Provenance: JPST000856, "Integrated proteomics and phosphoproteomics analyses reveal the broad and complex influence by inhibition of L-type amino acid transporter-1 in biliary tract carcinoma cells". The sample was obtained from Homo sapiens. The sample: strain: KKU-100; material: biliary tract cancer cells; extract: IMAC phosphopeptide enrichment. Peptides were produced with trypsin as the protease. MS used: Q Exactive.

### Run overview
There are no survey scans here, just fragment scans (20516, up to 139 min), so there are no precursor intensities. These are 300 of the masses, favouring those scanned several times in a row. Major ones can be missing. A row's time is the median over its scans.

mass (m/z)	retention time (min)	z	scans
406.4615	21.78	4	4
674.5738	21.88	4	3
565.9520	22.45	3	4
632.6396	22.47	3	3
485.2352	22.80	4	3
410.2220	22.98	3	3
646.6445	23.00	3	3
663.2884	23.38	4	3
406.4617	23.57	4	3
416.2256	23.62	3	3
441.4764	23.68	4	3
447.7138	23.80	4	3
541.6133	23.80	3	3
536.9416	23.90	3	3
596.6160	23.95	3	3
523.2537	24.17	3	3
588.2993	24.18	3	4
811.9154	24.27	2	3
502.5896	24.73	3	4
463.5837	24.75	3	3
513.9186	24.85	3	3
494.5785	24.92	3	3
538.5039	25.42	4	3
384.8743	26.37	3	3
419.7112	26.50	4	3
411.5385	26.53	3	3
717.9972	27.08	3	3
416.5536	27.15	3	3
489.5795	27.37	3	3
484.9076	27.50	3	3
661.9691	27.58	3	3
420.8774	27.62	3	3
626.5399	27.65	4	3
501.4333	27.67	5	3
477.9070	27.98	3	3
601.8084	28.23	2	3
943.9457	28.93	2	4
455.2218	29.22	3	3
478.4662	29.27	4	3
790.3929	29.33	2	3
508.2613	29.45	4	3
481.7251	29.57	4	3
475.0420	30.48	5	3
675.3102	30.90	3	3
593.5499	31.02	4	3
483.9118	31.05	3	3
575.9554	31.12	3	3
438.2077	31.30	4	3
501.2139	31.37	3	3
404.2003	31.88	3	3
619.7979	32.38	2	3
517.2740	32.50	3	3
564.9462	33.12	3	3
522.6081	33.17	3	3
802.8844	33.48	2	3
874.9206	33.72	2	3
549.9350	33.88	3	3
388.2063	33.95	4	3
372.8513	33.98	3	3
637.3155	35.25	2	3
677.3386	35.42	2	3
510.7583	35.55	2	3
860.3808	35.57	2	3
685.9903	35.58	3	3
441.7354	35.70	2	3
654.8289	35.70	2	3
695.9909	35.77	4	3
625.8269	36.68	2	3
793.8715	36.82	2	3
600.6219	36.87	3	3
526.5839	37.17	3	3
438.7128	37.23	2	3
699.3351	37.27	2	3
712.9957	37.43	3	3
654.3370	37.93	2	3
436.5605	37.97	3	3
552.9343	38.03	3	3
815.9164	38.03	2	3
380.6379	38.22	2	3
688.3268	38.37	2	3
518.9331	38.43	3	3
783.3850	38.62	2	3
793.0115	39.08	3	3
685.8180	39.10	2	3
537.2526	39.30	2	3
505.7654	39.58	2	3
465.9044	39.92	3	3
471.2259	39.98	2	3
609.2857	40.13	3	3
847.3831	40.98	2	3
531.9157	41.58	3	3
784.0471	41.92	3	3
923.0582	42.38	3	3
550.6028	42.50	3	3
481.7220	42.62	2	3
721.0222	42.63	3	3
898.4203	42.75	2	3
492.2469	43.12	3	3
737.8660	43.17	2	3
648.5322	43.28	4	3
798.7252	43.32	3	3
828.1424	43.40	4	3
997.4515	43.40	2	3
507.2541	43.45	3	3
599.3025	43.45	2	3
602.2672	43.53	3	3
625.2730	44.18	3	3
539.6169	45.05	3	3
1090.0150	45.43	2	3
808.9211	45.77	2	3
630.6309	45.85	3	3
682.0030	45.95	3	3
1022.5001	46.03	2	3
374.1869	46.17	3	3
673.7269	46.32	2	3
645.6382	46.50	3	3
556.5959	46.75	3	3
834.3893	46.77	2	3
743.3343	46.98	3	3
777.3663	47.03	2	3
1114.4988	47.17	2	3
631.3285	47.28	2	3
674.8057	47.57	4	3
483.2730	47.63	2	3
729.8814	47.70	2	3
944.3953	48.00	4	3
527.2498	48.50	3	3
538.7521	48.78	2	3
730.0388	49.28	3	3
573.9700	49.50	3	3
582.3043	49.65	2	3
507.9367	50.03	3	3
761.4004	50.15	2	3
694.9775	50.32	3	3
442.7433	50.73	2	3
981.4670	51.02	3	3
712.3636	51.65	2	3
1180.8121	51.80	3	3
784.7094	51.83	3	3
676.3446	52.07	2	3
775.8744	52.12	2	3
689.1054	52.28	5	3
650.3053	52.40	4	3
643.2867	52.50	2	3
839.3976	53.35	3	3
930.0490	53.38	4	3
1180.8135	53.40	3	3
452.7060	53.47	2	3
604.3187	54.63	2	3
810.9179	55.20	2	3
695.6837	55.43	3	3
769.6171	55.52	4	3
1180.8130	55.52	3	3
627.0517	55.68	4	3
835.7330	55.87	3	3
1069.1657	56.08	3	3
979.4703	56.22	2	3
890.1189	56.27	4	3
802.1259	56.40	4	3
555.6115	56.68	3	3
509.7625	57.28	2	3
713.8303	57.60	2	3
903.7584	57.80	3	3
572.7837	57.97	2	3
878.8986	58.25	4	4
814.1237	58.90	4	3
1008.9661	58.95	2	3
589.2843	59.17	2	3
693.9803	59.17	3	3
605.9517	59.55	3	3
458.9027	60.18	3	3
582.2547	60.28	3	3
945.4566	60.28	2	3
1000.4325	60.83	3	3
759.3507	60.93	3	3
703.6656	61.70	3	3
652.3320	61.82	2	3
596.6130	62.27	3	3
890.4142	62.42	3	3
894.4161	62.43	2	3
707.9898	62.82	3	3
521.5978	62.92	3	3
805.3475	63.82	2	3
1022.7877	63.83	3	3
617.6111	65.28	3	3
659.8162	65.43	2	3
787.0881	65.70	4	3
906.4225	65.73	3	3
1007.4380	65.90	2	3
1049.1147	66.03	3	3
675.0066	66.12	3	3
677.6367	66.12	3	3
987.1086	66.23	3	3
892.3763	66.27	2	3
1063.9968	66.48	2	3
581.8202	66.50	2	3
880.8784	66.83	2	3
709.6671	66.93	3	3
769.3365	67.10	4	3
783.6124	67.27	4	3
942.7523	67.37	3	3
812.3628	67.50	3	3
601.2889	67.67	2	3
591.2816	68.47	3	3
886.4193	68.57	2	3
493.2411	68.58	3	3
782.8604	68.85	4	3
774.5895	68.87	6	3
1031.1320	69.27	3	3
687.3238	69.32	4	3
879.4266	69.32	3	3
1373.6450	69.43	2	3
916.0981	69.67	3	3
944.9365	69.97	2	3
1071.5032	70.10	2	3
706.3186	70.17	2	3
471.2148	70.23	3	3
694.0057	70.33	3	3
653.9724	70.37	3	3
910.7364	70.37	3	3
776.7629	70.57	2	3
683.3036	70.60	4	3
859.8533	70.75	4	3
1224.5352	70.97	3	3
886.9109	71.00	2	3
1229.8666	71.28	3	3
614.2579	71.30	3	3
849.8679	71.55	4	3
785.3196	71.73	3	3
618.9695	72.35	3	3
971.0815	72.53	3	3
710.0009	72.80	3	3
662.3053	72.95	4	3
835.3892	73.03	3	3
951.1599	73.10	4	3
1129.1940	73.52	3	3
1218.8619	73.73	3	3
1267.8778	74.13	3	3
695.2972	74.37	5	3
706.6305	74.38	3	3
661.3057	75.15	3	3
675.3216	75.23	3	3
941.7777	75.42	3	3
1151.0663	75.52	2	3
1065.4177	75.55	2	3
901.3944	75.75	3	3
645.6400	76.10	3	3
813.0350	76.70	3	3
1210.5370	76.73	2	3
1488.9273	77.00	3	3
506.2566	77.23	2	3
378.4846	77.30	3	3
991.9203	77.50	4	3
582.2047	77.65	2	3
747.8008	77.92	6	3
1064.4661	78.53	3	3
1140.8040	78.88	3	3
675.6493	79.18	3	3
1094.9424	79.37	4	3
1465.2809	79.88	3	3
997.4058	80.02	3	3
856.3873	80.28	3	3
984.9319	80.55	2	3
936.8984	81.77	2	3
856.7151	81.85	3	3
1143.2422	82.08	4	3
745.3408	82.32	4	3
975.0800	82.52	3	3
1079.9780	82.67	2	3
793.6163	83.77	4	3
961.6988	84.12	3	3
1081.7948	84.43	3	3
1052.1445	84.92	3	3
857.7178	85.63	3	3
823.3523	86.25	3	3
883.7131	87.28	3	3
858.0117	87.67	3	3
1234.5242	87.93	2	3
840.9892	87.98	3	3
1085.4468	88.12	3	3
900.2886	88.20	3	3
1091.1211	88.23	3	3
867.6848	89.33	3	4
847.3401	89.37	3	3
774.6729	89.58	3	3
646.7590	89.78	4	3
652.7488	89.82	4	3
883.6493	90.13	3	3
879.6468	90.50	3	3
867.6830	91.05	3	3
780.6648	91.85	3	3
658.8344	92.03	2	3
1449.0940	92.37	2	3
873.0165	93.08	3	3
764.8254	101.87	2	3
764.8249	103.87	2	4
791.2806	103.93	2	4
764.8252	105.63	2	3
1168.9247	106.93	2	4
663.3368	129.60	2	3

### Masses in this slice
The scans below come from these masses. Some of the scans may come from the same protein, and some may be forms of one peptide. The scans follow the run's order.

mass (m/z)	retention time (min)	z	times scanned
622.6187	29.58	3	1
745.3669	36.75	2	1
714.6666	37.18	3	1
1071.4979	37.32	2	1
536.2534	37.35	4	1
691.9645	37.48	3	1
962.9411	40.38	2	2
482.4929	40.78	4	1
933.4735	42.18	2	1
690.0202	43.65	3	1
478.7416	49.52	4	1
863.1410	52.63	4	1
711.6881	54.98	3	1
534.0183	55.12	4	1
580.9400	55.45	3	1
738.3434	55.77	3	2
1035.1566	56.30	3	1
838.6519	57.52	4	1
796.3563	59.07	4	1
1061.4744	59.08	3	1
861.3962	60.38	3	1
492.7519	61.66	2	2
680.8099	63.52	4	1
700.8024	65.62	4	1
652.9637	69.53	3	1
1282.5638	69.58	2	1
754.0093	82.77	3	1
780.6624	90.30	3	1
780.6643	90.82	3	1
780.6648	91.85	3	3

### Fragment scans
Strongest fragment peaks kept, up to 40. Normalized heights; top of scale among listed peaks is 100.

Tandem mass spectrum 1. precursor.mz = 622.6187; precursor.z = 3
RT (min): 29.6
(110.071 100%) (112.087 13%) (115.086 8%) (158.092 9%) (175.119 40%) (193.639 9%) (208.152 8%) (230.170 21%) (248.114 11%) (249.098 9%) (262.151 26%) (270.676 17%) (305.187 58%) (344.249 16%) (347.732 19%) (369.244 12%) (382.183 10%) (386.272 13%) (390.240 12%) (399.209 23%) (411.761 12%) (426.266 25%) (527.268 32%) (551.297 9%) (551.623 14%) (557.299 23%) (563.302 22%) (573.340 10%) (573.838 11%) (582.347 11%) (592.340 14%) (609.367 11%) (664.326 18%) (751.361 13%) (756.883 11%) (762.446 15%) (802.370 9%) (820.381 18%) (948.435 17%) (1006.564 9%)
Peaks accounted for: 175.119 y1 | 262.151 y2 | 399.209 y3 | 527.268 y4 | 664.326 y5 | 751.361 y6 | 386.272 b1 | 193.639 b1 2+ | 270.676 b3 2+ | 158.092 y1-NH3 | 382.183 y3-NH3 | 820.381 y7-H3PO4 | 948.435 y9-H3PO4 | 426.266 b2-NH3 | 609.367 b4-H3PO4 | 305.187 b4-H3PO4 2+ | 390.240 b6-H3PO4 2+ | 110.071 imm H | 112.087 imm R-NH3 | 230.170 tag ion
Ranked matches:
1) [TMT6plex]-RGPS[Phospho]LGAS[Phospho]SHQHSR: 0.85
2) [TMT6plex]-RGPS[Phospho]LGASS[Phospho]HQHSR: 0.15
Source protein: Histone H3-like centromeric protein A (CENPA, P49450)

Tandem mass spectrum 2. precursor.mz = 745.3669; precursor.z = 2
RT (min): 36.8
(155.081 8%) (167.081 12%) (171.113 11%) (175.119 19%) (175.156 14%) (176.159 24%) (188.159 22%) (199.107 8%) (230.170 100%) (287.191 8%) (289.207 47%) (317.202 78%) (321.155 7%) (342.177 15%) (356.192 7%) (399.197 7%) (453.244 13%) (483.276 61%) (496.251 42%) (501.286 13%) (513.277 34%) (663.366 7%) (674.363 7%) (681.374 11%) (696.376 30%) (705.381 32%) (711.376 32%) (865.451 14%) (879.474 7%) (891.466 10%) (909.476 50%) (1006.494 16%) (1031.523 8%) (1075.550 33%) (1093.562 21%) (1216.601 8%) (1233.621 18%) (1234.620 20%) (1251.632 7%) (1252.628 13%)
Peaks accounted for: 175.119 y1 | 513.277 y5 | 711.376 y7 | 356.192 y7 2+ | 909.476 y9 | 317.202 b1 | 342.177 y3-NH3 | 399.197 y4-NH3 | 496.251 y5-NH3 | 891.466 y9-H2O | 1075.550 y11-H3PO4 | 483.276 b3-H3PO4 | 681.374 b5-H3PO4 | 879.474 b7-H3PO4 | 289.207 a1 | 696.376 p-H3PO4 2+ | 155.081 int(PG) | 171.113 int(PT-CO) | 199.107 int(PT) | 230.170 tag ion
Ranked matches:
1) [TMT6plex]-SPS[Phospho]PTPTPGPSR: 0.80
2) [TMT6plex]-SPSPT[Phospho]PTPGPSR: 0.10
Source protein: Histone H3-like centromeric protein A (CENPA, P49450)

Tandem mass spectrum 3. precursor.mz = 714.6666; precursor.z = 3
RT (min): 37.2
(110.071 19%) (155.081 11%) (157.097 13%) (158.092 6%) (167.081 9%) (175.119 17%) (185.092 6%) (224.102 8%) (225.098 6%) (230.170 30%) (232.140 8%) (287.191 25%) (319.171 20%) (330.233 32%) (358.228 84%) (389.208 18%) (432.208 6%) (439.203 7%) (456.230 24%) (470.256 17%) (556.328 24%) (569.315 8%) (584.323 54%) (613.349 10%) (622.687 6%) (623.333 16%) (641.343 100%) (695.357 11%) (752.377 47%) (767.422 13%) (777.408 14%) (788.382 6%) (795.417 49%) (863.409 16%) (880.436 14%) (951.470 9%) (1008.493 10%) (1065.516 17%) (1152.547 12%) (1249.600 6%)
Peaks accounted for: 175.119 y1 | 232.140 y2 | 319.171 y3 | 456.230 y4 | 569.315 y5 | 287.191 b1 | 358.228 b2 | 584.323 b4 | 641.343 b5 | 795.417 b7 | 158.092 y1-NH3 | 439.203 y4-NH3 | 695.357 y7-H3PO4 | 752.377 y8-H3PO4 | 880.436 y9-H3PO4 | 951.470 y10-H3PO4 | 1008.493 y11-H3PO4 | 1065.516 y12-H3PO4 | 1152.547 y13-H3PO4 | 1249.600 y14-H3PO4 | 623.333 b5-H2O | 777.408 b7-H2O | 330.233 a2 | 556.328 a4 | 613.349 a5 | 767.422 a7 | 155.081 int(GP) | 157.097 int(PS-CO) | 167.081 int(PS-H2O) | 185.092 int(PS) | 225.098 int(HS) | 110.071 imm H | 230.170 tag ion
Ranked matches:
1) [TMT6plex]-GAPEGPGPSGGAQGGS[Phospho]IHSGR: 0.99
Source protein: Sulfiredoxin-1 (SRXN1, Q9BYN0)

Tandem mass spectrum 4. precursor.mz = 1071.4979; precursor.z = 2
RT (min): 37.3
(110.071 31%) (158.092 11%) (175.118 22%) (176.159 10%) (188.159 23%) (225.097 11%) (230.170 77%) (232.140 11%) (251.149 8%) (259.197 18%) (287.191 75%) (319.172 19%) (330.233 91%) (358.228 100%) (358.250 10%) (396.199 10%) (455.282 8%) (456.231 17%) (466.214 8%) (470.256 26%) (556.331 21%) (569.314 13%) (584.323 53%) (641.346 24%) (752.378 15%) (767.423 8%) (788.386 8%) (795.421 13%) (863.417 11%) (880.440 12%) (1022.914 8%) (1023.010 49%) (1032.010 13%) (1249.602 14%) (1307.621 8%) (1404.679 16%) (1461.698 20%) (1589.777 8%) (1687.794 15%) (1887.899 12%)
The same neutral mass as scan 3, at another charge and at about the same time. Shared peaks include scan 3's b4, b5, b7, y1, y2, y3, y4 and y5.
Peaks accounted for: 175.118 y1 | 232.140 y2 | 319.172 y3 | 456.231 y4 | 569.314 y5 | 287.191 b1 | 358.228 b2 | 455.282 b3 | 584.323 b4 | 641.346 b5 | 795.421 b7 | 158.092 y1-NH3 | 752.378 y8-H3PO4 | 880.440 y9-H3PO4 | 1249.602 y14-H3PO4 | 259.197 a1 | 330.233 a2 | 556.331 a4 | 767.423 a7 | 225.097 int(HS) | 251.149 int(IH) | 110.071 imm H | 230.170 tag ion
Ranked matches:
1) [TMT6plex]-GAPEGPGPSGGAQGGS[Phospho]IHSGR: 0.98
Source protein: Sulfiredoxin-1 (SRXN1, Q9BYN0)

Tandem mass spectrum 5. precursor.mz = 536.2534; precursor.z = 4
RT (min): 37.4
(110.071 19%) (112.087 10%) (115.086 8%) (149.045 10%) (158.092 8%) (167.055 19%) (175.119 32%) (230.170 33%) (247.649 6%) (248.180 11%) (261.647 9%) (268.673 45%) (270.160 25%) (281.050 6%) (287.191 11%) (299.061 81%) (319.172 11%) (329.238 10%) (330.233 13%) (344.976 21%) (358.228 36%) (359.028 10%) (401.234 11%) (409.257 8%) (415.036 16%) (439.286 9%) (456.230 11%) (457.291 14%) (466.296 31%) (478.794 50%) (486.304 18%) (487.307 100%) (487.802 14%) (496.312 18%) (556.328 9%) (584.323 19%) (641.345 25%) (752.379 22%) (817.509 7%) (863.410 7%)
Same neutral mass as scan 4, in a different charge state and at about the same time. Shared peaks include scan 4's b1, b2, b4, b5, y1, y3 and y4.
Peaks accounted for: 175.119 y1 | 319.172 y3 | 456.230 y4 | 287.191 b1 | 358.228 b2 | 584.323 b4 | 641.345 b5 | 158.092 y1-NH3 | 752.379 y8-H3PO4 | 330.233 a2 | 556.328 a4 | 110.071 imm H | 112.087 imm R-NH3 | 230.170 tag ion
Ranked matches:
1) [TMT6plex]-GAPEGPGPSGGAQGGS[Phospho]IHSGR: 0.90
Source protein: Sulfiredoxin-1 (SRXN1, Q9BYN0)

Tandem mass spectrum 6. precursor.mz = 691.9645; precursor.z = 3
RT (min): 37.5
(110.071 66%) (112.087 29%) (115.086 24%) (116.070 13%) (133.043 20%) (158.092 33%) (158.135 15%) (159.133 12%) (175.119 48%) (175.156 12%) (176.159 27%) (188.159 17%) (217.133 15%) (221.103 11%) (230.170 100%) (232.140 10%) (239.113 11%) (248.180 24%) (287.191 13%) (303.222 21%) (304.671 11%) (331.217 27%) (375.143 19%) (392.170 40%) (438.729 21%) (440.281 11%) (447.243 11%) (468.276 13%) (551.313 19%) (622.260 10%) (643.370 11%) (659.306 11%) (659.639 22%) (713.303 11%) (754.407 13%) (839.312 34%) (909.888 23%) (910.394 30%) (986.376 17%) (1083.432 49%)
Peaks accounted for: 175.119 y1 | 232.140 y2 | 392.170 y3 | 622.260 y5 | 839.312 y7 | 986.376 y8 | 1083.432 y9 | 713.303 y12 2+ | 331.217 b1 | 468.276 b2 | 158.092 y1-NH3 | 375.143 y3-NH3 | 551.313 b3-H3PO4 | 304.671 b4-H3PO4 2+ | 447.243 b6-H3PO4 2+ | 303.222 a1 | 440.281 a2 | 659.306 p-H3PO4 3+ | 110.071 imm H | 112.087 imm R-NH3 | 133.043 imm C(cam) | 230.170 tag ion | 659.639 p-H3PO4 3+ isotope
Ranked matches:
1) [TMT6plex]-THT[Phospho]GERPFGC[Carbamidomethyl]TEC[Carbamidomethyl]GR: 0.99
Source protein: Zinc finger protein 771 (ZNF771, Q7L3S4)

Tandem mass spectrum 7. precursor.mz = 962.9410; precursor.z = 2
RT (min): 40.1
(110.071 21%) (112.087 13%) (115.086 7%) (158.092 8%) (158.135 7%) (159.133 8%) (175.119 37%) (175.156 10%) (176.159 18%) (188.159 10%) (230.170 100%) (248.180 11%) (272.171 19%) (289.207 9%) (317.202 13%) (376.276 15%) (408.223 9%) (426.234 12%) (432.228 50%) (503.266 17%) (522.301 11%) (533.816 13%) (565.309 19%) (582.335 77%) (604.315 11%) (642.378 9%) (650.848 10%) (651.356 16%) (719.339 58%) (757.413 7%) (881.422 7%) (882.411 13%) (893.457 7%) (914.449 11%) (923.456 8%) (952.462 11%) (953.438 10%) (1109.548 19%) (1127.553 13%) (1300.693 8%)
Peaks accounted for: 175.119 y1 | 582.335 y5 | 317.202 b1 | 432.228 b2 | 503.266 b3 | 604.315 b4 | 881.422 b6 | 952.462 b7 | 158.092 y1-NH3 | 565.309 y5-NH3 | 651.356 y6-H3PO4 | 1109.548 y10-H3PO4 | 289.207 a1 | 408.223 int(PPVN) | 110.071 imm H | 112.087 imm R-NH3 | 230.170 tag ion
Ranked matches:
1) [TMT6plex]-SDATNYASHS[Phospho]PPVNR: 0.95
2) [TMT6plex]-SDATNYAS[Phospho]HSPPVNR: 0.05
Source protein: AMSH-like protease (STAMBPL1, Q96FJ0)

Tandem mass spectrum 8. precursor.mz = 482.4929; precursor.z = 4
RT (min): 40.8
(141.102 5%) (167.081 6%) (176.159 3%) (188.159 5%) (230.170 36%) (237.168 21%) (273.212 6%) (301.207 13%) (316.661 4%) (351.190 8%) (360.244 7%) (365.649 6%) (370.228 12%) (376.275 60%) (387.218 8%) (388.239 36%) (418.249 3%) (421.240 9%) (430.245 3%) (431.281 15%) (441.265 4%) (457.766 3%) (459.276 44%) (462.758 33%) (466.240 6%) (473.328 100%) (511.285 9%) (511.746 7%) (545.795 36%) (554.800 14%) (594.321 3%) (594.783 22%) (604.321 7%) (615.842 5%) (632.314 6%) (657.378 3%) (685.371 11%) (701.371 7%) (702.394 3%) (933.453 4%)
Peaks accounted for: 376.275 y1 | 473.328 y2 | 237.168 y2 2+ | 301.207 b1 | 388.239 b2 | 459.276 b3 | 685.371 b5 | 421.240 b6 2+ | 511.746 b7 2+ | 370.228 b2-H2O | 441.265 b3-H2O | 462.758 b7-H3PO4 2+ | 511.285 b8-H3PO4 2+ | 594.783 b9-H3PO4 2+ | 273.212 a1 | 360.244 a2 | 431.281 a3 | 657.378 a5 | 230.170 tag ion
Ranked matches:
1) [TMT6plex]-ASAPERT[Phospho]PS[Phospho]PAPK[TMT6plex]: 0.99
Source protein: Isoform 2 of 28S rRNA (cytosine-C(5))-methyltransferase (NSUN5, Q96P11-2) (or a close relative)

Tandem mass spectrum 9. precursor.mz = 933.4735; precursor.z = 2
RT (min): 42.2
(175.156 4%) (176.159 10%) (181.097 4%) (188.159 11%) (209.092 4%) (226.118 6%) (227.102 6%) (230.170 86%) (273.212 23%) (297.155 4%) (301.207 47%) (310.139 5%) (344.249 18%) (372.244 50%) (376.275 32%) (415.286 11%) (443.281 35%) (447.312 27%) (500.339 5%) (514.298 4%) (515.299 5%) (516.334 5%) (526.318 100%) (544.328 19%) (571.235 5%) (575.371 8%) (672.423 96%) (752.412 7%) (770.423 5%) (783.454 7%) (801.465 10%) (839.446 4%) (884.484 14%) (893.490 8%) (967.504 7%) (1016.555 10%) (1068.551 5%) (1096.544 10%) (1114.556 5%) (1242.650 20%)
Peaks accounted for: 376.275 y1 | 447.312 y2 | 575.371 y3 | 672.423 y4 | 801.465 y5 | 1016.555 y7 | 1242.650 y9 | 301.207 b1 | 372.244 b2 | 443.281 b3 | 783.454 y5-H2O | 526.318 b4-H3PO4 | 752.412 b6-H3PO4 | 839.446 b7-H3PO4 | 967.504 b8-H3PO4 | 1096.544 b9-H3PO4 | 273.212 a1 | 344.249 a2 | 415.286 a3 | 884.484 p-H3PO4 2+ | 209.092 int(PE-H2O) | 226.118 int(PQ) | 227.102 int(PE) | 297.155 int(PQA) | 571.235 int(PESQE) | 230.170 tag ion
Ranked matches:
1) [TMT6plex]-AAAT[Phospho]PESQEPQAK[TMT6plex]: 0.95
Source protein: MARCKS-related protein (MARCKSL1, P49006)

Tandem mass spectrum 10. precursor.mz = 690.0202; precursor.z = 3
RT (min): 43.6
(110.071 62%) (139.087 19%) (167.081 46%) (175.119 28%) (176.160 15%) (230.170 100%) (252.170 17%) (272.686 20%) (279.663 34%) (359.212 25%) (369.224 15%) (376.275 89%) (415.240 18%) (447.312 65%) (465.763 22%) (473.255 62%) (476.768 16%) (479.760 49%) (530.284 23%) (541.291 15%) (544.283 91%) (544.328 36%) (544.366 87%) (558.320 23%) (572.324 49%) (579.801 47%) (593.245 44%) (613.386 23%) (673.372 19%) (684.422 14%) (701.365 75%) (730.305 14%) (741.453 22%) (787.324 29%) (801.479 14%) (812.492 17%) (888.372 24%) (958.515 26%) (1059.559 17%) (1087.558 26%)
Peaks accounted for: 376.275 y1 | 447.312 y2 | 544.366 y3 | 272.686 y3 2+ | 558.320 b3 | 279.663 b3 2+ | 415.240 b6 2+ | 958.515 b7 | 479.760 b7 2+ | 1087.558 b8 | 544.283 b8 2+ | 579.801 b9 2+ | 613.386 y4-H3PO4 | 684.422 y5-H3PO4 | 541.291 b3-NH3 | 1059.559 a8 | 230.170 tag ion
Ranked matches:
1) [TMT6plex]-RGDVTAEEAAGAS[Phospho]PAK[TMT6plex]: 0.99
Source protein: MARCKS-related protein (MARCKSL1, P49006)

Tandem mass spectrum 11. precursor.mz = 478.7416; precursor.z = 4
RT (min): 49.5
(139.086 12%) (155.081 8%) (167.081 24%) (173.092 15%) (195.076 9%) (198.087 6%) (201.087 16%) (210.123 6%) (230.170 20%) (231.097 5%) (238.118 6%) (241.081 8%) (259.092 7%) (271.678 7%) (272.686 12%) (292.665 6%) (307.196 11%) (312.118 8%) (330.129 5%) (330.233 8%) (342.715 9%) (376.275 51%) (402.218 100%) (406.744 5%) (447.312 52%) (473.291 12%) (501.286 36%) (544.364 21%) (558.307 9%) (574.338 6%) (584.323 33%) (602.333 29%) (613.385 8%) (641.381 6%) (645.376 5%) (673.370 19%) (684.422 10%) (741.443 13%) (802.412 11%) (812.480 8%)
Relative to scan 10, this peptide measures about 156.10 Da lighter. The peaks in common include scan 10's y1, y2, y3 and y3 2+. Moved by the same mass: scan 10's b3 to 402.218 (b2 here), b7 to 802.412 (b6 here).
Peaks accounted for: 376.275 y1 | 447.312 y2 | 544.364 y3 | 272.686 y3 2+ | 402.218 b2 | 501.286 b3 | 602.333 b4 | 673.370 b5 | 802.412 b6 | 613.385 y4-H3PO4 | 307.196 y4-H3PO4 2+ | 684.422 y5-H3PO4 | 342.715 y5-H3PO4 2+ | 741.443 y6-H3PO4 | 812.480 y7-H3PO4 | 406.744 y7-H3PO4 2+ | 584.323 b4-H2O | 473.291 a3 | 574.338 a4 | 645.376 a5 | 155.081 int(TA-H2O) | 173.092 int(TA) | 201.087 int(AE) | 231.097 int(EE-CO) | 241.081 int(EE-H2O) | 259.092 int(EE) | 312.118 int(AEE-H2O) | 330.129 int(AEE) | 230.170 tag ion
Ranked matches:
1) [TMT6plex]-GDVTAEEAAGAS[Phospho]PAK[TMT6plex]: 0.99
Source protein: MARCKS-related protein (MARCKSL1, P49006)

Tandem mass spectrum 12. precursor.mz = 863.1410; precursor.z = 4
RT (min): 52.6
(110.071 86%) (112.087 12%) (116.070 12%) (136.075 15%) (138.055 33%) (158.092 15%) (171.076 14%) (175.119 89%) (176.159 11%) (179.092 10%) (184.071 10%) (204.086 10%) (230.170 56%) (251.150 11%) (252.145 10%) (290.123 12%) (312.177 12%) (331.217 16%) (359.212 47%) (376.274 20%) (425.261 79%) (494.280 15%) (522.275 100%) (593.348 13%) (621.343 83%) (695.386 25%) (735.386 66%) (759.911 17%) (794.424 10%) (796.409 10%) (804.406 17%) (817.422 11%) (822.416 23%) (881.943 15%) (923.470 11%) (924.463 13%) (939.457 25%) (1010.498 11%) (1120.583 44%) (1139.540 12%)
Peaks accounted for: 175.119 y1 | 312.177 y2 | 425.261 y3 | 796.409 y6 | 924.463 y7 | 1120.583 y9 | 695.386 y11 2+ | 759.911 y12 2+ | 817.422 y13 2+ | 881.943 y14 2+ | 939.457 y15 2+ | 359.212 b1 | 522.275 b2 | 621.343 b3 | 735.386 b4 | 822.416 b5 | 923.470 b6 | 1010.498 b7 | 1139.540 b8 | 158.092 y1-NH3 | 804.406 b5-H2O | 331.217 a1 | 494.280 a2 | 593.348 a3 | 794.424 a5 | 251.150 int(LH) | 110.071 imm H | 112.087 imm R-NH3 | 136.075 imm Y | 230.170 tag ion
Ranked matches:
1) [TMT6plex]-EYVNSTSEES[Phospho]HDEDEIRPVQQQDLHR: 0.95
Source protein: Outer mitochondrial transmembrane helix translocase (ATAD1, Q8NBU5)

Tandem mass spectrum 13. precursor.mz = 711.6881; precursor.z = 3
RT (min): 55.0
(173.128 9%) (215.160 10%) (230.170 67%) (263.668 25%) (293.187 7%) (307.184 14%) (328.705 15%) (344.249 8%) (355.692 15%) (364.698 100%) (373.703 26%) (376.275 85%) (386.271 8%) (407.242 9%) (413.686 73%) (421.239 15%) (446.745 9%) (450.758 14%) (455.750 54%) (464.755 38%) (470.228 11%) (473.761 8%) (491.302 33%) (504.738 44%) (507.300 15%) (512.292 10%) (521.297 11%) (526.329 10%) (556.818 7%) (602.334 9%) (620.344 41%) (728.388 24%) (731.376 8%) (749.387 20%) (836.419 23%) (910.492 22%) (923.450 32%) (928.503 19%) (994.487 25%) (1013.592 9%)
Peaks accounted for: 376.275 y1 | 491.302 y2 | 620.344 y3 | 749.387 y4 | 836.419 y5 | 923.450 y6 | 994.487 y7 | 386.271 b1 | 413.686 b5 2+ | 470.228 b6 2+ | 602.334 y3-H2O | 731.376 y4-H2O | 526.329 b3-H3PO4 | 263.668 b3-H3PO4 2+ | 307.184 b4-H3PO4 2+ | 728.388 b5-H3PO4 | 364.698 b5-H3PO4 2+ | 421.239 b6-H3PO4 2+ | 928.503 b7-H3PO4 | 464.755 b7-H3PO4 2+ | 504.738 b7-H2O 2+ | 521.297 b8-H3PO4 2+ | 556.818 b9-H3PO4 2+ | 230.170 tag ion
Ranked matches:
1) [TMT6plex]-RAS[Phospho]SDLSIASSEEDK[TMT6plex]: 0.90
2) [TMT6plex]-RASS[Phospho]DLSIASSEEDK[TMT6plex]: 0.10
Source protein: STE20-like serine/threonine-protein kinase (SLK, Q9H2G2)

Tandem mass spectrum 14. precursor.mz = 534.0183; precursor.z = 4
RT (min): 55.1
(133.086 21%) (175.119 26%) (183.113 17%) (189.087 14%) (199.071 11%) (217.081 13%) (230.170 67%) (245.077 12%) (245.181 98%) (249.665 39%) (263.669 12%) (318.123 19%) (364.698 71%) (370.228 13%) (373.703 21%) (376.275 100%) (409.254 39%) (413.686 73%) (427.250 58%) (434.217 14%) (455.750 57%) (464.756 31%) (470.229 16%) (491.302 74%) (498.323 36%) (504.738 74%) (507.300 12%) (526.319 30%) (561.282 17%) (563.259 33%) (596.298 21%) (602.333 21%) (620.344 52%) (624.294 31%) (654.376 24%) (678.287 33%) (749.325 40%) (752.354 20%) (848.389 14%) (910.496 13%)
Same neutral mass as scan 13, in a different charge state and at about the same time. Recurring here: scan 13's b5 2+, b6 2+, y1, y2 and y3.
Peaks accounted for: 376.275 y1 | 491.302 y2 | 620.344 y3 | 413.686 b5 2+ | 470.229 b6 2+ | 602.333 y3-H2O | 263.669 b3-H3PO4 2+ | 364.698 b5-H3PO4 2+ | 464.756 b7-H3PO4 2+ | 504.738 b7-H2O 2+ | 561.282 b8-H2O 2+ | 230.170 tag ion
Ranked matches:
1) [TMT6plex]-RAS[Phospho]SDLSIASSEEDK[TMT6plex]: 0.85
2) [TMT6plex]-RASS[Phospho]DLSIASSEEDK[TMT6plex]: 0.10
Source protein: STE20-like serine/threonine-protein kinase (SLK, Q9H2G2)

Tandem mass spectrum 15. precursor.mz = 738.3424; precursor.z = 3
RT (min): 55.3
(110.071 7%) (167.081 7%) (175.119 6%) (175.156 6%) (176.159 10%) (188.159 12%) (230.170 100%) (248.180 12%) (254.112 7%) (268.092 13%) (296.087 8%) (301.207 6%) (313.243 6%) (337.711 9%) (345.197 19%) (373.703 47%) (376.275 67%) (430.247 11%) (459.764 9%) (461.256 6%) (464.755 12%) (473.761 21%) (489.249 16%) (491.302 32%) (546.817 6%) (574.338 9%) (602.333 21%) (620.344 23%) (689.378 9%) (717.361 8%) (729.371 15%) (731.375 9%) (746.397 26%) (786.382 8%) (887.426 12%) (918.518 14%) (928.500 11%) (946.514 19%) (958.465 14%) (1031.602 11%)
Compared with scan 14, the neutral mass is about 79.96 Da heavier. Shared peaks include that scan's y1, y2 and y3.
Peaks accounted for: 376.275 y1 | 491.302 y2 | 620.344 y3 | 746.397 b5 | 373.703 b5 2+ | 430.247 b6 2+ | 946.514 b7 | 473.761 b7 2+ | 602.333 y3-H2O | 731.375 y4-H2O | 729.371 b5-NH3 | 928.500 b7-H2O | 464.755 b7-H2O 2+ | 918.518 a7 | 230.170 tag ion
Ranked matches:
1) [TMT6plex]-RASSDLSIAS[Phospho]S[Phospho]EEDK[TMT6plex]: 0.80
Source protein: STE20-like serine/threonine-protein kinase (SLK, Q9H2G2), if the peptide is right

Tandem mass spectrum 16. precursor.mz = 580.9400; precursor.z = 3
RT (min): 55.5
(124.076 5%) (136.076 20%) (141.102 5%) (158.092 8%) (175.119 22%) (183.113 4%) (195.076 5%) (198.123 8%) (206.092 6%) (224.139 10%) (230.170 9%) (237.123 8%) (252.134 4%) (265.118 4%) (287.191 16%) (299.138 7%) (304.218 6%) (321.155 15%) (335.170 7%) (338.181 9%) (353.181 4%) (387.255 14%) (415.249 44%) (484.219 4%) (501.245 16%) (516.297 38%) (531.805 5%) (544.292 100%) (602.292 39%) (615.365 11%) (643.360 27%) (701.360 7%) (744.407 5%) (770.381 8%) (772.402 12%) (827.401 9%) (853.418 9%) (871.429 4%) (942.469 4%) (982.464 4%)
Peaks accounted for: 175.119 y1 | 338.181 y2 | 501.245 y3 | 602.292 y4 | 701.360 y5 | 287.191 b1 | 415.249 b2 | 544.292 b3 | 643.360 b4 | 772.402 b5 | 158.092 y1-NH3 | 321.155 y2-NH3 | 484.219 y3-NH3 | 770.381 y6-H3PO4 | 871.429 y7-H3PO4 | 942.469 b7-H3PO4 | 387.255 a2 | 516.297 a3 | 615.365 a4 | 744.407 a5 | 237.123 int(TY-CO) | 265.118 int(TY) | 136.076 imm Y | 230.170 tag ion
Ranked matches:
1) [TMT6plex]-GQEVETS[Phospho]VTYYR: 0.85
2) [TMT6plex]-GQEVET[Phospho]SVTYYR: 0.10
Source protein: Cytochrome b5 type B (CYB5B, O43169)

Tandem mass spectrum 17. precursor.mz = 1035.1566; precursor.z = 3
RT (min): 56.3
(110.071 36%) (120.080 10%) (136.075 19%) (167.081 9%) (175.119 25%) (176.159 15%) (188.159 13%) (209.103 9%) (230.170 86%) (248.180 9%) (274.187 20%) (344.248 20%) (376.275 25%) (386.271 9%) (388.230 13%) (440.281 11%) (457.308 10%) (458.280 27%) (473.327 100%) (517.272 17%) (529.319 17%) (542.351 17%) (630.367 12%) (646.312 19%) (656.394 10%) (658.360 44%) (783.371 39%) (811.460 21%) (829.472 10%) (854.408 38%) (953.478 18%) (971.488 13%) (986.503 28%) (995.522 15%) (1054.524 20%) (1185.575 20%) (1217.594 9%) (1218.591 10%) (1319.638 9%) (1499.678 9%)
Peaks accounted for: 175.119 y1 | 274.187 y2 | 388.230 y3 | 517.272 y4 | 646.312 y5 | 783.371 y6 | 854.408 y7 | 953.478 y8 | 1054.524 y9 | 1217.594 y10 | 386.271 b1 | 457.308 b2 | 829.472 b6 | 440.281 b2-NH3 | 811.460 b6-H2O | 209.103 int(AH) | 110.071 imm H | 120.080 imm F | 136.075 imm Y | 230.170 tag ion | 1218.591 y10 isotope
Ranked matches:
1) [TMT6plex]-RAPSTSPS[Phospho]FEGTQETYTVAHEENVR selected as M+1: 0.45
2) [TMT6plex]-RAPSTSPSFEGTQET[Phospho]YTVAHEENVR selected as M+1: 0.15
3) [TMT6plex]-RAPSTSPSFEGT[Phospho]QETYTVAHEENVR selected as M+1: 0.15
4) [TMT6plex]-RAPSTS[Phospho]PSFEGTQETYTVAHEENVR selected as M+1: 0.10
Source protein: MAPK regulated corepressor interacting protein 2 (MCRIP2, Q9BUT9)

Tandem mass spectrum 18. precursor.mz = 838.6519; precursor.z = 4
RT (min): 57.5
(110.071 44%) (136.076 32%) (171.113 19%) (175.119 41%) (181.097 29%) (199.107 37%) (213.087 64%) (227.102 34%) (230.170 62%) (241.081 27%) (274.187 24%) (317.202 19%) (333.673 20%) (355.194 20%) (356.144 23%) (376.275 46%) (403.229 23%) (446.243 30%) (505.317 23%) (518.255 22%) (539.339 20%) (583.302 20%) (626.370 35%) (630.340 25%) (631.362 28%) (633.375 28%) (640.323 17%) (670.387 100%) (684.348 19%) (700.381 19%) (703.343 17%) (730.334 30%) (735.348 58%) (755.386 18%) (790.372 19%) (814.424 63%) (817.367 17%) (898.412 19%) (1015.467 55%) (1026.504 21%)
Peaks accounted for: none
Ranked matches: none found

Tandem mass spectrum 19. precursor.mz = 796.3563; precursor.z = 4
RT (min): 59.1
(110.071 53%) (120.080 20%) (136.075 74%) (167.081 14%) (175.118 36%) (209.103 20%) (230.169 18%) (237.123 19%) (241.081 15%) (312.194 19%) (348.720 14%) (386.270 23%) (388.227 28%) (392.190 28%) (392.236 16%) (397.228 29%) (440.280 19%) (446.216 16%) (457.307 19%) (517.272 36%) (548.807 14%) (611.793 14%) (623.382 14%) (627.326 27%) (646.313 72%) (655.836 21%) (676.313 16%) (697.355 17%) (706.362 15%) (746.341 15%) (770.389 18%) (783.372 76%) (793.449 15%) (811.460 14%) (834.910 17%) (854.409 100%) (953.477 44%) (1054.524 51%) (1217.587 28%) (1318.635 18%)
Peaks accounted for: 175.118 y1 | 388.227 y3 | 517.272 y4 | 646.313 y5 | 783.372 y6 | 392.190 y6 2+ | 854.409 y7 | 953.477 y8 | 1054.524 y9 | 1217.587 y10 | 1318.635 y11 | 386.270 b1 | 457.307 b2 | 440.280 b2-NH3 | 623.382 b4-H3PO4 | 312.194 b4-H3PO4 2+ | 446.216 b6-H3PO4 2+ | 611.793 b9-H3PO4 2+ | 676.313 b10-H3PO4 2+ | 209.103 int(AH) | 110.071 imm H | 120.080 imm F | 136.075 imm Y | 230.169 tag ion
Ranked matches:
1) [TMT6plex]-RAPS[Phospho]TS[Phospho]PSFEGTQETYTVAHEENVR: 0.50
2) [TMT6plex]-RAPS[Phospho]TSPS[Phospho]FEGTQETYTVAHEENVR: 0.30
3) [TMT6plex]-RAPSTS[Phospho]PS[Phospho]FEGTQETYTVAHEENVR: 0.10
4) [TMT6plex]-RAPS[Phospho]T[Phospho]SPSFEGTQETYTVAHEENVR: 0.05
Source protein: MAPK regulated corepressor interacting protein 2 (MCRIP2, Q9BUT9)

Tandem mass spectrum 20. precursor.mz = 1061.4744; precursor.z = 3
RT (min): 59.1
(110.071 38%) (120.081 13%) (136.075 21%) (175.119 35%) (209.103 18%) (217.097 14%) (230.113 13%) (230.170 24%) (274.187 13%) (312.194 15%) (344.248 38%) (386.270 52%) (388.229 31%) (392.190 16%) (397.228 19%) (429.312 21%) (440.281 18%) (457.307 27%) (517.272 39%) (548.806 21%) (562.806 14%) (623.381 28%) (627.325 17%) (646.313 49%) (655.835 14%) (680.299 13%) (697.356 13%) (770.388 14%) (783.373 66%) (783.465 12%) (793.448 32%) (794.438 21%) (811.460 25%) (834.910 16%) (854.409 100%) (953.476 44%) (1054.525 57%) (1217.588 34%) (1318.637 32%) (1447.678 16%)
Peaks accounted for: 175.119 y1 | 274.187 y2 | 388.229 y3 | 517.272 y4 | 646.313 y5 | 783.373 y6 | 392.190 y6 2+ | 854.409 y7 | 953.476 y8 | 1054.525 y9 | 1217.588 y10 | 1318.637 y11 | 1447.678 y12 | 386.270 b1 | 457.307 b2 | 440.281 b2-NH3 | 623.381 b4-H3PO4 | 312.194 b4-H3PO4 2+ | 811.460 b6-H3PO4 | 429.312 a2 | 209.103 int(AH) | 230.113 int(TQ) | 110.071 imm H | 120.081 imm F | 136.075 imm Y | 230.170 tag ion
Ranked matches:
1) [TMT6plex]-RAPS[Phospho]TSPS[Phospho]FEGTQETYTVAHEENVR: 0.45
2) [TMT6plex]-RAPS[Phospho]TSPSFEGT[Phospho]QETYTVAHEENVR: 0.30
3) [TMT6plex]-RAPSTS[Phospho]PS[Phospho]FEGTQETYTVAHEENVR: 0.05
4) [TMT6plex]-RAPS[Phospho]TS[Phospho]PSFEGTQETYTVAHEENVR: 0.05
Source protein: MAPK regulated corepressor interacting protein 2 (MCRIP2, Q9BUT9)

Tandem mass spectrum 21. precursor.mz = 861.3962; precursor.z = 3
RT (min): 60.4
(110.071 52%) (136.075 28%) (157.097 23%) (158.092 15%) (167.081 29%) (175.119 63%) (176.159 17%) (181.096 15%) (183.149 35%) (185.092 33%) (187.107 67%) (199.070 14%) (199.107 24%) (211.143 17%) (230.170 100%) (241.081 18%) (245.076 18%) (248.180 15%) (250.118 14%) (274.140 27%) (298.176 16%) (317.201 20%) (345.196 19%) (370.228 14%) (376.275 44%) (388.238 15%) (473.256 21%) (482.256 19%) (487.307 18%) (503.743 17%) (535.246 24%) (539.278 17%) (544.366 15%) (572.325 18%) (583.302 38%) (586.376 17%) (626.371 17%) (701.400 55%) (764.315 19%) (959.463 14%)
Peaks accounted for: 175.119 y1 | 181.096 y3 2+ | 535.246 y5 | 764.315 y8 | 345.196 b1 | 482.256 b2 | 583.302 b3 | 158.092 y1-NH3 | 503.743 b7-H3PO4 2+ | 317.201 a1 | 110.071 imm H | 230.170 tag ion
Ranked matches:
1) [TMT6plex]-DHTPS[Phospho]QELALTQSVGGDSSADR selected as M+2: 0.70
2) [TMT6plex]-DHT[Phospho]PSQELALTQSVGGDSSADR selected as M+2: 0.10
3) [TMT6plex]-DHTPSQELALTQS[Phospho]VGGDSSADR selected as M+2: 0.05
Source protein: N(6)-adenosine-methyltransferase catalytic subunit METTL3 (METTL3, Q86U44)

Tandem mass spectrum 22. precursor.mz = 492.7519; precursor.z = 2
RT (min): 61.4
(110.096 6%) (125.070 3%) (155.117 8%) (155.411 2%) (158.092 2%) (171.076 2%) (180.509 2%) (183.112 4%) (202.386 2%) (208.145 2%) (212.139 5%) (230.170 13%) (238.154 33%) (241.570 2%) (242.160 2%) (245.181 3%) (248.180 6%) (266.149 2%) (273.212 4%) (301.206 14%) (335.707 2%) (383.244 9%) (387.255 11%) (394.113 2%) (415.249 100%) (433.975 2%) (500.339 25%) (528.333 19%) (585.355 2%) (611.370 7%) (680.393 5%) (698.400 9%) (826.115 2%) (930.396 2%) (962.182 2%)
Peaks accounted for: 301.206 b1 | 415.249 b2 | 528.333 b3 | 611.370 b4-H2O | 698.400 b5-H3PO4 | 273.212 a1 | 387.255 a2 | 500.339 a3 | 230.170 tag ion
Ranked matches:
1) [TMT6plex]-ANITS[Phospho]LG: 0.50
2) [TMT6plex]-ANIT[Phospho]SLG: 0.50
Source protein: Dihydropyrimidinase-related protein 2 (DPYSL2, Q16555)

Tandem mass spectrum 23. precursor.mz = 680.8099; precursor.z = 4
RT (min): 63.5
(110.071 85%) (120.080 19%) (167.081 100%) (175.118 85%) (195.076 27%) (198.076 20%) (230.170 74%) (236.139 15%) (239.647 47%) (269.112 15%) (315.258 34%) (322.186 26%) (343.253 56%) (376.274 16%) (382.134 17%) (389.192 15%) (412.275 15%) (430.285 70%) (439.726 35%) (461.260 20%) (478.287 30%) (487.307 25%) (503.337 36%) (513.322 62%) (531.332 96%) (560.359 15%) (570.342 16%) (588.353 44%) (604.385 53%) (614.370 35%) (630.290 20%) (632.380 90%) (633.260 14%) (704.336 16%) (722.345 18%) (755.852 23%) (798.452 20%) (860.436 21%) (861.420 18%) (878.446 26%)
Peaks accounted for: 175.118 y1 | 478.287 y3 | 239.647 y3 2+ | 878.446 y7 | 439.726 y7 2+ | 630.290 y10 2+ | 343.253 b1 | 430.285 b2 | 531.332 b3 | 632.380 b4 | 461.260 y3-NH3 | 860.436 y7-H2O | 861.420 y7-NH3 | 412.275 b2-H2O | 513.322 b3-H2O | 614.370 b4-H2O | 798.452 b6-H3PO4 | 315.258 a1 | 503.337 a3 | 604.385 a4 | 382.134 int(HED) | 110.071 imm H | 120.080 imm F | 230.170 tag ion
Ranked matches:
1) [TMT6plex]-LSTTPS[Phospho]PTS[Phospho]SLHEDGVEDFRR: 0.30
2) [TMT6plex]-LSTTPS[Phospho]PTSS[Phospho]LHEDGVEDFRR: 0.30
3) [TMT6plex]-LSTTPS[Phospho]PT[Phospho]SSLHEDGVEDFRR: 0.25
Source protein: TOX high mobility group box family member 4 (TOX4, O94842)

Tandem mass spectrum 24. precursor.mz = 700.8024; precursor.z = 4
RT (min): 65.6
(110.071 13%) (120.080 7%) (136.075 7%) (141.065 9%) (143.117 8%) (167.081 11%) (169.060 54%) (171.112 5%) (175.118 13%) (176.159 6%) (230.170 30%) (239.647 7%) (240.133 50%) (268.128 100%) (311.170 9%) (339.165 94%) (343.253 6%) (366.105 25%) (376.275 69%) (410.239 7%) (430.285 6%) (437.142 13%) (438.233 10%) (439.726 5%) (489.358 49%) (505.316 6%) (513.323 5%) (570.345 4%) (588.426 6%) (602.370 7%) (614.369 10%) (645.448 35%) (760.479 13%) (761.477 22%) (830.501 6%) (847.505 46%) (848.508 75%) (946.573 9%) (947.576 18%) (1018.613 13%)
Peaks accounted for: 175.118 y1 | 239.647 y3 2+ | 439.726 y7 2+ | 343.253 b1 | 430.285 b2 | 513.323 b3-H2O | 614.369 b4-H3PO4 | 110.071 imm H | 120.080 imm F | 230.170 tag ion
Ranked matches:
1) [TMT6plex]-LSTT[Phospho]PS[Phospho]PTSS[Phospho]LHEDGVEDFRR: 0.15
2) [TMT6plex]-LSTT[Phospho]PS[Phospho]PTS[Phospho]SLHEDGVEDFRR: 0.15
3) [TMT6plex]-LSTT[Phospho]PS[Phospho]PT[Phospho]SSLHEDGVEDFRR: 0.10
4) [TMT6plex]-LST[Phospho]TPS[Phospho]PTSS[Phospho]LHEDGVEDFRR: 0.05
Source protein: TOX high mobility group box family member 4 (TOX4, O94842), if the peptide is right

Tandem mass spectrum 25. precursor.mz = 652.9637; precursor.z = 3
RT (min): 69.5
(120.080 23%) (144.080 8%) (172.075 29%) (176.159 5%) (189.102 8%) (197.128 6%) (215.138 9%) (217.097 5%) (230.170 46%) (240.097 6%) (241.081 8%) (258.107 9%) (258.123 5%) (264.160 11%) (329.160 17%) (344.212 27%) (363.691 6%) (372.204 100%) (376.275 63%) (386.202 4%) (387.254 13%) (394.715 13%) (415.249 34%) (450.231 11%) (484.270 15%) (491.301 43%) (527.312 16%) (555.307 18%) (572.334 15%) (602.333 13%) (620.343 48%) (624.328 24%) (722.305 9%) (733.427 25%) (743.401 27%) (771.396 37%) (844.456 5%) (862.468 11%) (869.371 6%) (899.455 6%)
Peaks accounted for: 376.275 y1 | 491.301 y2 | 620.343 y3 | 733.427 y4 | 862.468 y5 | 344.212 b1 | 415.249 b2 | 602.333 y3-H2O | 844.456 y5-H2O | 484.270 b3-H3PO4 | 555.307 b4-H3PO4 | 722.305 b5-H3PO4 | 869.371 b6-H3PO4 | 387.254 a2 | 240.097 int(QE-H2O) | 258.107 int(QE) | 120.080 imm F | 230.170 tag ion
Ranked matches:
1) [TMT6plex]-NAS[Phospho]AS[Phospho]FQELEDK[TMT6plex]: 0.99
Source protein: DnaJ homolog subfamily C member 2 (DNAJC2, Q99543)

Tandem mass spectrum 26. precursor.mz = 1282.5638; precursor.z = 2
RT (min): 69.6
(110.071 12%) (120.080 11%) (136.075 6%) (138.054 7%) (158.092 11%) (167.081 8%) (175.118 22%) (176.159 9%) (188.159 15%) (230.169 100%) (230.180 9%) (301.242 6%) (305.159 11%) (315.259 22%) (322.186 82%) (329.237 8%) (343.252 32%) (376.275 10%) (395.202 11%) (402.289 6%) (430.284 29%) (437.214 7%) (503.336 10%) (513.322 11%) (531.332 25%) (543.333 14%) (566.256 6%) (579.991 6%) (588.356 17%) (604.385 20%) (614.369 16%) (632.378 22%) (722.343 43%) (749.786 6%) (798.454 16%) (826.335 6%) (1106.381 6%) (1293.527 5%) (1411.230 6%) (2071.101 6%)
Peaks accounted for: 175.118 y1 | 322.186 y2 | 437.214 y3 | 566.256 y4 | 722.343 y6 | 343.252 b1 | 430.284 b2 | 531.332 b3 | 632.378 b4 | 158.092 y1-NH3 | 305.159 y2-NH3 | 826.335 y14-NH3 2+ | 513.322 b3-H2O | 614.369 b4-H2O | 798.454 b6-H3PO4 | 315.259 a1 | 402.289 a2 | 503.336 a3 | 604.385 a4 | 110.071 imm H | 120.080 imm F | 230.169 tag ion
Ranked matches:
1) [TMT6plex]-LSTTPS[Phospho]PTSS[Phospho]LHEDGVEDFR: 0.35
2) [TMT6plex]-LSTTPS[Phospho]PTS[Phospho]SLHEDGVEDFR: 0.30
3) [TMT6plex]-LSTTPS[Phospho]PT[Phospho]SSLHEDGVEDFR: 0.20
Source protein: TOX high mobility group box family member 4 (TOX4, O94842)

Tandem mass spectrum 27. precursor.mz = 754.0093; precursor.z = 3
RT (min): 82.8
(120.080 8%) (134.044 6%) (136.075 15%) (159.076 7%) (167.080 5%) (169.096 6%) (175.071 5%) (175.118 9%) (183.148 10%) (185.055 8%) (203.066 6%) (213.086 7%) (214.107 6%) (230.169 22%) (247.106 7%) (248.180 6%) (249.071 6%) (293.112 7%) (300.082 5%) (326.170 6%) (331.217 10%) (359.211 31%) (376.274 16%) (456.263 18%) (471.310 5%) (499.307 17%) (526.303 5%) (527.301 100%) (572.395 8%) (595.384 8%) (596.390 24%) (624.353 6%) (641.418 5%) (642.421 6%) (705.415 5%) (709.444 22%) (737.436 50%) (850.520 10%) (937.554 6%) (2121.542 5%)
Peaks accounted for: 134.044 y1 | 249.071 y2 | 359.211 b1 | 456.263 b2 | 527.301 b3 | 624.353 b4 | 737.436 b5 | 850.520 b6 | 937.554 b7 | 331.217 a1 | 499.307 a3 | 709.444 a5 | 159.076 int(SA) | 169.096 int(PA) | 175.071 int(DS-CO) | 185.055 int(DS-H2O) | 203.066 int(DS) | 293.112 int(YE) | 136.075 imm Y | 230.169 tag ion
Ranked matches:
1) [TMT6plex]-EPAPLLSAQYETLS[Phospho]DSDD: 0.35
2) [TMT6plex]-EPAPLLSAQYET[Phospho]LSDSDD: 0.25
3) [TMT6plex]-EPAPLLSAQYETLSDS[Phospho]DD: 0.20
4) [TMT6plex]-EPAPLLSAQY[Phospho]ETLSDSDD: 0.15
Source protein: Nuclear receptor corepressor 1 (NCOR1, O75376)

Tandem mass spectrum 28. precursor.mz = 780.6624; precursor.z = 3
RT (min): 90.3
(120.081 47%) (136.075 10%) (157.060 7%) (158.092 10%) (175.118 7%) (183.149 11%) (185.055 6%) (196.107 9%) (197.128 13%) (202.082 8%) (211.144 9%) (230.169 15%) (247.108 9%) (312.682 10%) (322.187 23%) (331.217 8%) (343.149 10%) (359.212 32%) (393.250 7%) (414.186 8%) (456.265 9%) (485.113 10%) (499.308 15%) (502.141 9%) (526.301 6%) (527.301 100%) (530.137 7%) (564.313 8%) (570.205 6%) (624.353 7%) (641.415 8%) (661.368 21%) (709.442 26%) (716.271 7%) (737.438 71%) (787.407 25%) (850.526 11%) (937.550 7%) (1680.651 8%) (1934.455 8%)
Peaks accounted for: 359.212 b1 | 456.265 b2 | 527.301 b3 | 624.353 b4 | 737.438 b5 | 850.526 b6 | 937.550 b7 | 331.217 a1 | 499.308 a3 | 709.442 a5 | 183.149 int(PL-CO) | 211.144 int(PL) | 136.075 imm Y | 230.169 tag ion
Ranked matches:
1) [TMT6plex]-EPAPLLSAQYETLS[Phospho]DS[Phospho]DD: 0.15
2) [TMT6plex]-EPAPLLSAQYET[Phospho]LSDS[Phospho]DD: 0.15
3) [TMT6plex]-EPAPLLSAQYET[Phospho]LS[Phospho]DSDD: 0.10
4) [TMT6plex]-EPAPLLSAQY[Phospho]ETLSDS[Phospho]DD: 0.10
Source protein: Nuclear receptor corepressor 1 (NCOR1, O75376), if the peptide is right

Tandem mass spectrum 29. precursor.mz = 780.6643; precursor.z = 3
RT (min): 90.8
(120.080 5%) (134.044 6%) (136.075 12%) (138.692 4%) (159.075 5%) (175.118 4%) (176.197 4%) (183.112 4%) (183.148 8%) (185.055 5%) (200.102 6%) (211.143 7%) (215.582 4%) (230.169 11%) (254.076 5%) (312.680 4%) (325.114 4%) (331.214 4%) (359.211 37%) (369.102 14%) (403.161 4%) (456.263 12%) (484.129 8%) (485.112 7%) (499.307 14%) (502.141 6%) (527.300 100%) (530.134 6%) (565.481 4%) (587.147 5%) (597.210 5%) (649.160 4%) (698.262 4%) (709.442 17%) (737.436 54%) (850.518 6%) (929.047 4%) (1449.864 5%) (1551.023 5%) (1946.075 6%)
Peaks accounted for: 134.044 y1 | 359.211 b1 | 456.263 b2 | 527.300 b3 | 737.436 b5 | 850.518 b6 | 331.214 a1 | 499.307 a3 | 709.442 a5 | 183.148 int(PL-CO) | 200.102 int(AQ) | 211.143 int(PL) | 136.075 imm Y | 230.169 tag ion
Ranked matches:
1) [TMT6plex]-EPAPLLS[Phospho]AQYETLS[Phospho]DSDD: 0.25
2) [TMT6plex]-EPAPLLS[Phospho]AQYETLSDS[Phospho]DD: 0.25
3) [TMT6plex]-EPAPLLS[Phospho]AQYET[Phospho]LSDSDD: 0.15
4) [TMT6plex]-EPAPLLS[Phospho]AQY[Phospho]ETLSDSDD: 0.05
Source protein: Nuclear receptor corepressor 1 (NCOR1, O75376), if the peptide is right

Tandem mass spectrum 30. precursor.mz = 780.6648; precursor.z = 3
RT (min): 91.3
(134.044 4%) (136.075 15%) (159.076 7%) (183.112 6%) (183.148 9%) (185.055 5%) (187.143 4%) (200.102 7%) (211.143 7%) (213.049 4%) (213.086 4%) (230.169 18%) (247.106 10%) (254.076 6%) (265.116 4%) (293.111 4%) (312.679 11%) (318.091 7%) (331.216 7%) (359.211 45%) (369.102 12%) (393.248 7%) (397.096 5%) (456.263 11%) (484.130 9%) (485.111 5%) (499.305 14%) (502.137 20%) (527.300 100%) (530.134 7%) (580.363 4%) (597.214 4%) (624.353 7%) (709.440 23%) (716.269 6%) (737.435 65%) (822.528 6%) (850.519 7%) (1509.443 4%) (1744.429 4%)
Peaks accounted for: 134.044 y1 | 359.211 b1 | 456.263 b2 | 527.300 b3 | 624.353 b4 | 737.435 b5 | 850.519 b6 | 318.091 y3-H3PO4 | 331.216 a1 | 499.305 a3 | 709.440 a5 | 822.528 a6 | 183.148 int(PL-CO) | 200.102 int(AQ) | 211.143 int(PL) | 265.116 int(YE-CO) | 293.111 int(YE) | 136.075 imm Y | 230.169 tag ion
Ranked matches:
1) [TMT6plex]-EPAPLLS[Phospho]AQYETLSDS[Phospho]DD: 0.30
2) [TMT6plex]-EPAPLLS[Phospho]AQYETLS[Phospho]DSDD: 0.20
3) [TMT6plex]-EPAPLLS[Phospho]AQYET[Phospho]LSDSDD: 0.20
4) [TMT6plex]-EPAPLLS[Phospho]AQY[Phospho]ETLSDSDD: 0.10
Source protein: Nuclear receptor corepressor 1 (NCOR1, O75376), if the peptide is right

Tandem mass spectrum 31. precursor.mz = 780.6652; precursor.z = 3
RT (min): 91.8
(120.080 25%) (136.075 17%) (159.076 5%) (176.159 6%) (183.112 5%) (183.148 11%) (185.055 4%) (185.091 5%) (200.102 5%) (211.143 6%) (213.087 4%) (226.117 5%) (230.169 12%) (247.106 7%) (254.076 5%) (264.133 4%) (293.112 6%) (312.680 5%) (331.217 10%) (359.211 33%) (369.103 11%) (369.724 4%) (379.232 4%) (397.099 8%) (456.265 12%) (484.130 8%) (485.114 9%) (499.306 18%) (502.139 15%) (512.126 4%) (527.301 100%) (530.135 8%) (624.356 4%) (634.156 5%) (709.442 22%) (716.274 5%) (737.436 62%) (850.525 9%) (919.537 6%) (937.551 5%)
Peaks accounted for: 359.211 b1 | 456.265 b2 | 527.301 b3 | 624.356 b4 | 737.436 b5 | 850.525 b6 | 937.551 b7 | 919.537 b7-H2O | 331.217 a1 | 499.306 a3 | 709.442 a5 | 159.076 int(SA) | 183.148 int(PL-CO) | 200.102 int(AQ) | 211.143 int(PL) | 293.112 int(YE) | 379.232 int(PAPL) | 136.075 imm Y | 230.169 tag ion
Ranked matches:
1) [TMT6plex]-EPAPLLSAQYETLS[Phospho]DS[Phospho]DD: 0.20
2) [TMT6plex]-EPAPLLSAQYET[Phospho]LSDS[Phospho]DD: 0.15
3) [TMT6plex]-EPAPLLSAQYET[Phospho]LS[Phospho]DSDD: 0.15
4) [TMT6plex]-EPAPLLSAQY[Phospho]ETLSDS[Phospho]DD: 0.10
Source protein: Nuclear receptor corepressor 1 (NCOR1, O75376), if the peptide is right

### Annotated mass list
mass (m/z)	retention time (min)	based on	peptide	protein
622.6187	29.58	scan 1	[TMT6plex]-RGPS[Phospho]LGAS[Phospho]SHQHSR (site uncertain)	CENPA
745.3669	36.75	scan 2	[TMT6plex]-SPS[Phospho]PTPTPGPSR (site uncertain)	CENPA
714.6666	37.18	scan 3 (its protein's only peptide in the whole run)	[TMT6plex]-GAPEGPGPSGGAQGGS[Phospho]IHSGR	SRXN1 (rests on one peptide)
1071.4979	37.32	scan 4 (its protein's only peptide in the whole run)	[TMT6plex]-GAPEGPGPSGGAQGGS[Phospho]IHSGR	SRXN1 (rests on one peptide)
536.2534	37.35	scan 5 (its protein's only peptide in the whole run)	[TMT6plex]-GAPEGPGPSGGAQGGS[Phospho]IHSGR	SRXN1 (rests on one peptide)
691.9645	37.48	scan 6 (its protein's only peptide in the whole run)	[TMT6plex]-THT[Phospho]GERPFGC[Carbamidomethyl]TEC[Carbamidomethyl]GR	ZNF771 (rests on one peptide)
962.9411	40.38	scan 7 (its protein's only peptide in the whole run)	[TMT6plex]-SDATNYASHS[Phospho]PPVNR (site uncertain)	STAMBPL1 (rests on one peptide)
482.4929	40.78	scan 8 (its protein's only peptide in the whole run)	[TMT6plex]-ASAPERT[Phospho]PS[Phospho]PAPK[TMT6plex]	NSUN5 (or a close relative) (rests on one peptide)
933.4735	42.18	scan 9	[TMT6plex]-AAAT[Phospho]PESQEPQAK[TMT6plex]	MARCKSL1
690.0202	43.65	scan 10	[TMT6plex]-RGDVTAEEAAGAS[Phospho]PAK[TMT6plex]	MARCKSL1
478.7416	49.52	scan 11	[TMT6plex]-GDVTAEEAAGAS[Phospho]PAK[TMT6plex]	MARCKSL1
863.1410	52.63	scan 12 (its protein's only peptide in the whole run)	[TMT6plex]-EYVNSTSEES[Phospho]HDEDEIRPVQQQDLHR	ATAD1 (rests on one peptide)
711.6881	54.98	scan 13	[TMT6plex]-RAS[Phospho]SDLSIASSEEDK[TMT6plex] (site uncertain)	SLK
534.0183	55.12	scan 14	[TMT6plex]-RAS[Phospho]SDLSIASSEEDK[TMT6plex] (site uncertain)	SLK
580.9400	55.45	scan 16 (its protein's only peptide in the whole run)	[TMT6plex]-GQEVETS[Phospho]VTYYR (site uncertain)	CYB5B (rests on one peptide)
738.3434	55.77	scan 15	[TMT6plex]-RASSDLSIAS[Phospho]S[Phospho]EEDK[TMT6plex] (uncertain)	SLK, if the peptide is right
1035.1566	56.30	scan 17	[TMT6plex]-RAPSTSPS[Phospho]FEGTQETYTVAHEENVR selected as M+1 (site uncertain)	MCRIP2
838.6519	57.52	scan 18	no label	-
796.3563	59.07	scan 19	[TMT6plex]-RAPS[Phospho]TS[Phospho]PSFEGTQETYTVAHEENVR (site uncertain)	MCRIP2
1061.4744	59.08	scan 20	[TMT6plex]-RAPS[Phospho]TSPS[Phospho]FEGTQETYTVAHEENVR (site uncertain)	MCRIP2
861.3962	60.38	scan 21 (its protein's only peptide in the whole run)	[TMT6plex]-DHTPS[Phospho]QELALTQSVGGDSSADR selected as M+2 (site uncertain)	METTL3 (rests on one peptide)
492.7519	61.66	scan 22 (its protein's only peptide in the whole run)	[TMT6plex]-ANITS[Phospho]LG (site uncertain)	DPYSL2 (rests on one peptide)
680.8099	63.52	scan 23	[TMT6plex]-LSTTPS[Phospho]PTS[Phospho]SLHEDGVEDFRR (site uncertain)	TOX4
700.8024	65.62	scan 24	[TMT6plex]-LSTT[Phospho]PS[Phospho]PTSS[Phospho]LHEDGVEDFRR (only a guess)	TOX4, if the peptide is right
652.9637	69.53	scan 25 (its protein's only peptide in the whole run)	[TMT6plex]-NAS[Phospho]AS[Phospho]FQELEDK[TMT6plex]	DNAJC2 (rests on one peptide)
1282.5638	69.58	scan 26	[TMT6plex]-LSTTPS[Phospho]PTSS[Phospho]LHEDGVEDFR (site uncertain)	TOX4
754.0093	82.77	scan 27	[TMT6plex]-EPAPLLSAQYETLS[Phospho]DSDD (site uncertain)	NCOR1
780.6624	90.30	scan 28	[TMT6plex]-EPAPLLSAQYETLS[Phospho]DS[Phospho]DD (only a guess)	NCOR1, if the peptide is right
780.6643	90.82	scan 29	[TMT6plex]-EPAPLLS[Phospho]AQYETLS[Phospho]DSDD (only a guess)	NCOR1, if the peptide is right
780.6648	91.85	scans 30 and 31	[TMT6plex]-EPAPLLS[Phospho]AQYETLSDS[Phospho]DD (only a guess)	NCOR1, if the peptide is right

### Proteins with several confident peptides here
- Scans 1 and 2: 2 peptides of Histone H3-like centromeric protein A (CENPA, P49450). These scans cover residues 17-42 of its 140 residues.
- Scans 9, 10 and 11: 3 peptides of MARCKS-related protein (MARCKSL1, P49006). These scans cover residues 10-25 and 145-157 of its 195 residues.
- Scans 23 and 26: 2 peptides of TOX high mobility group box family member 4 (TOX4, O94842). These scans cover residues 173-193 of its 621 residues. Scan 24 may belong here too.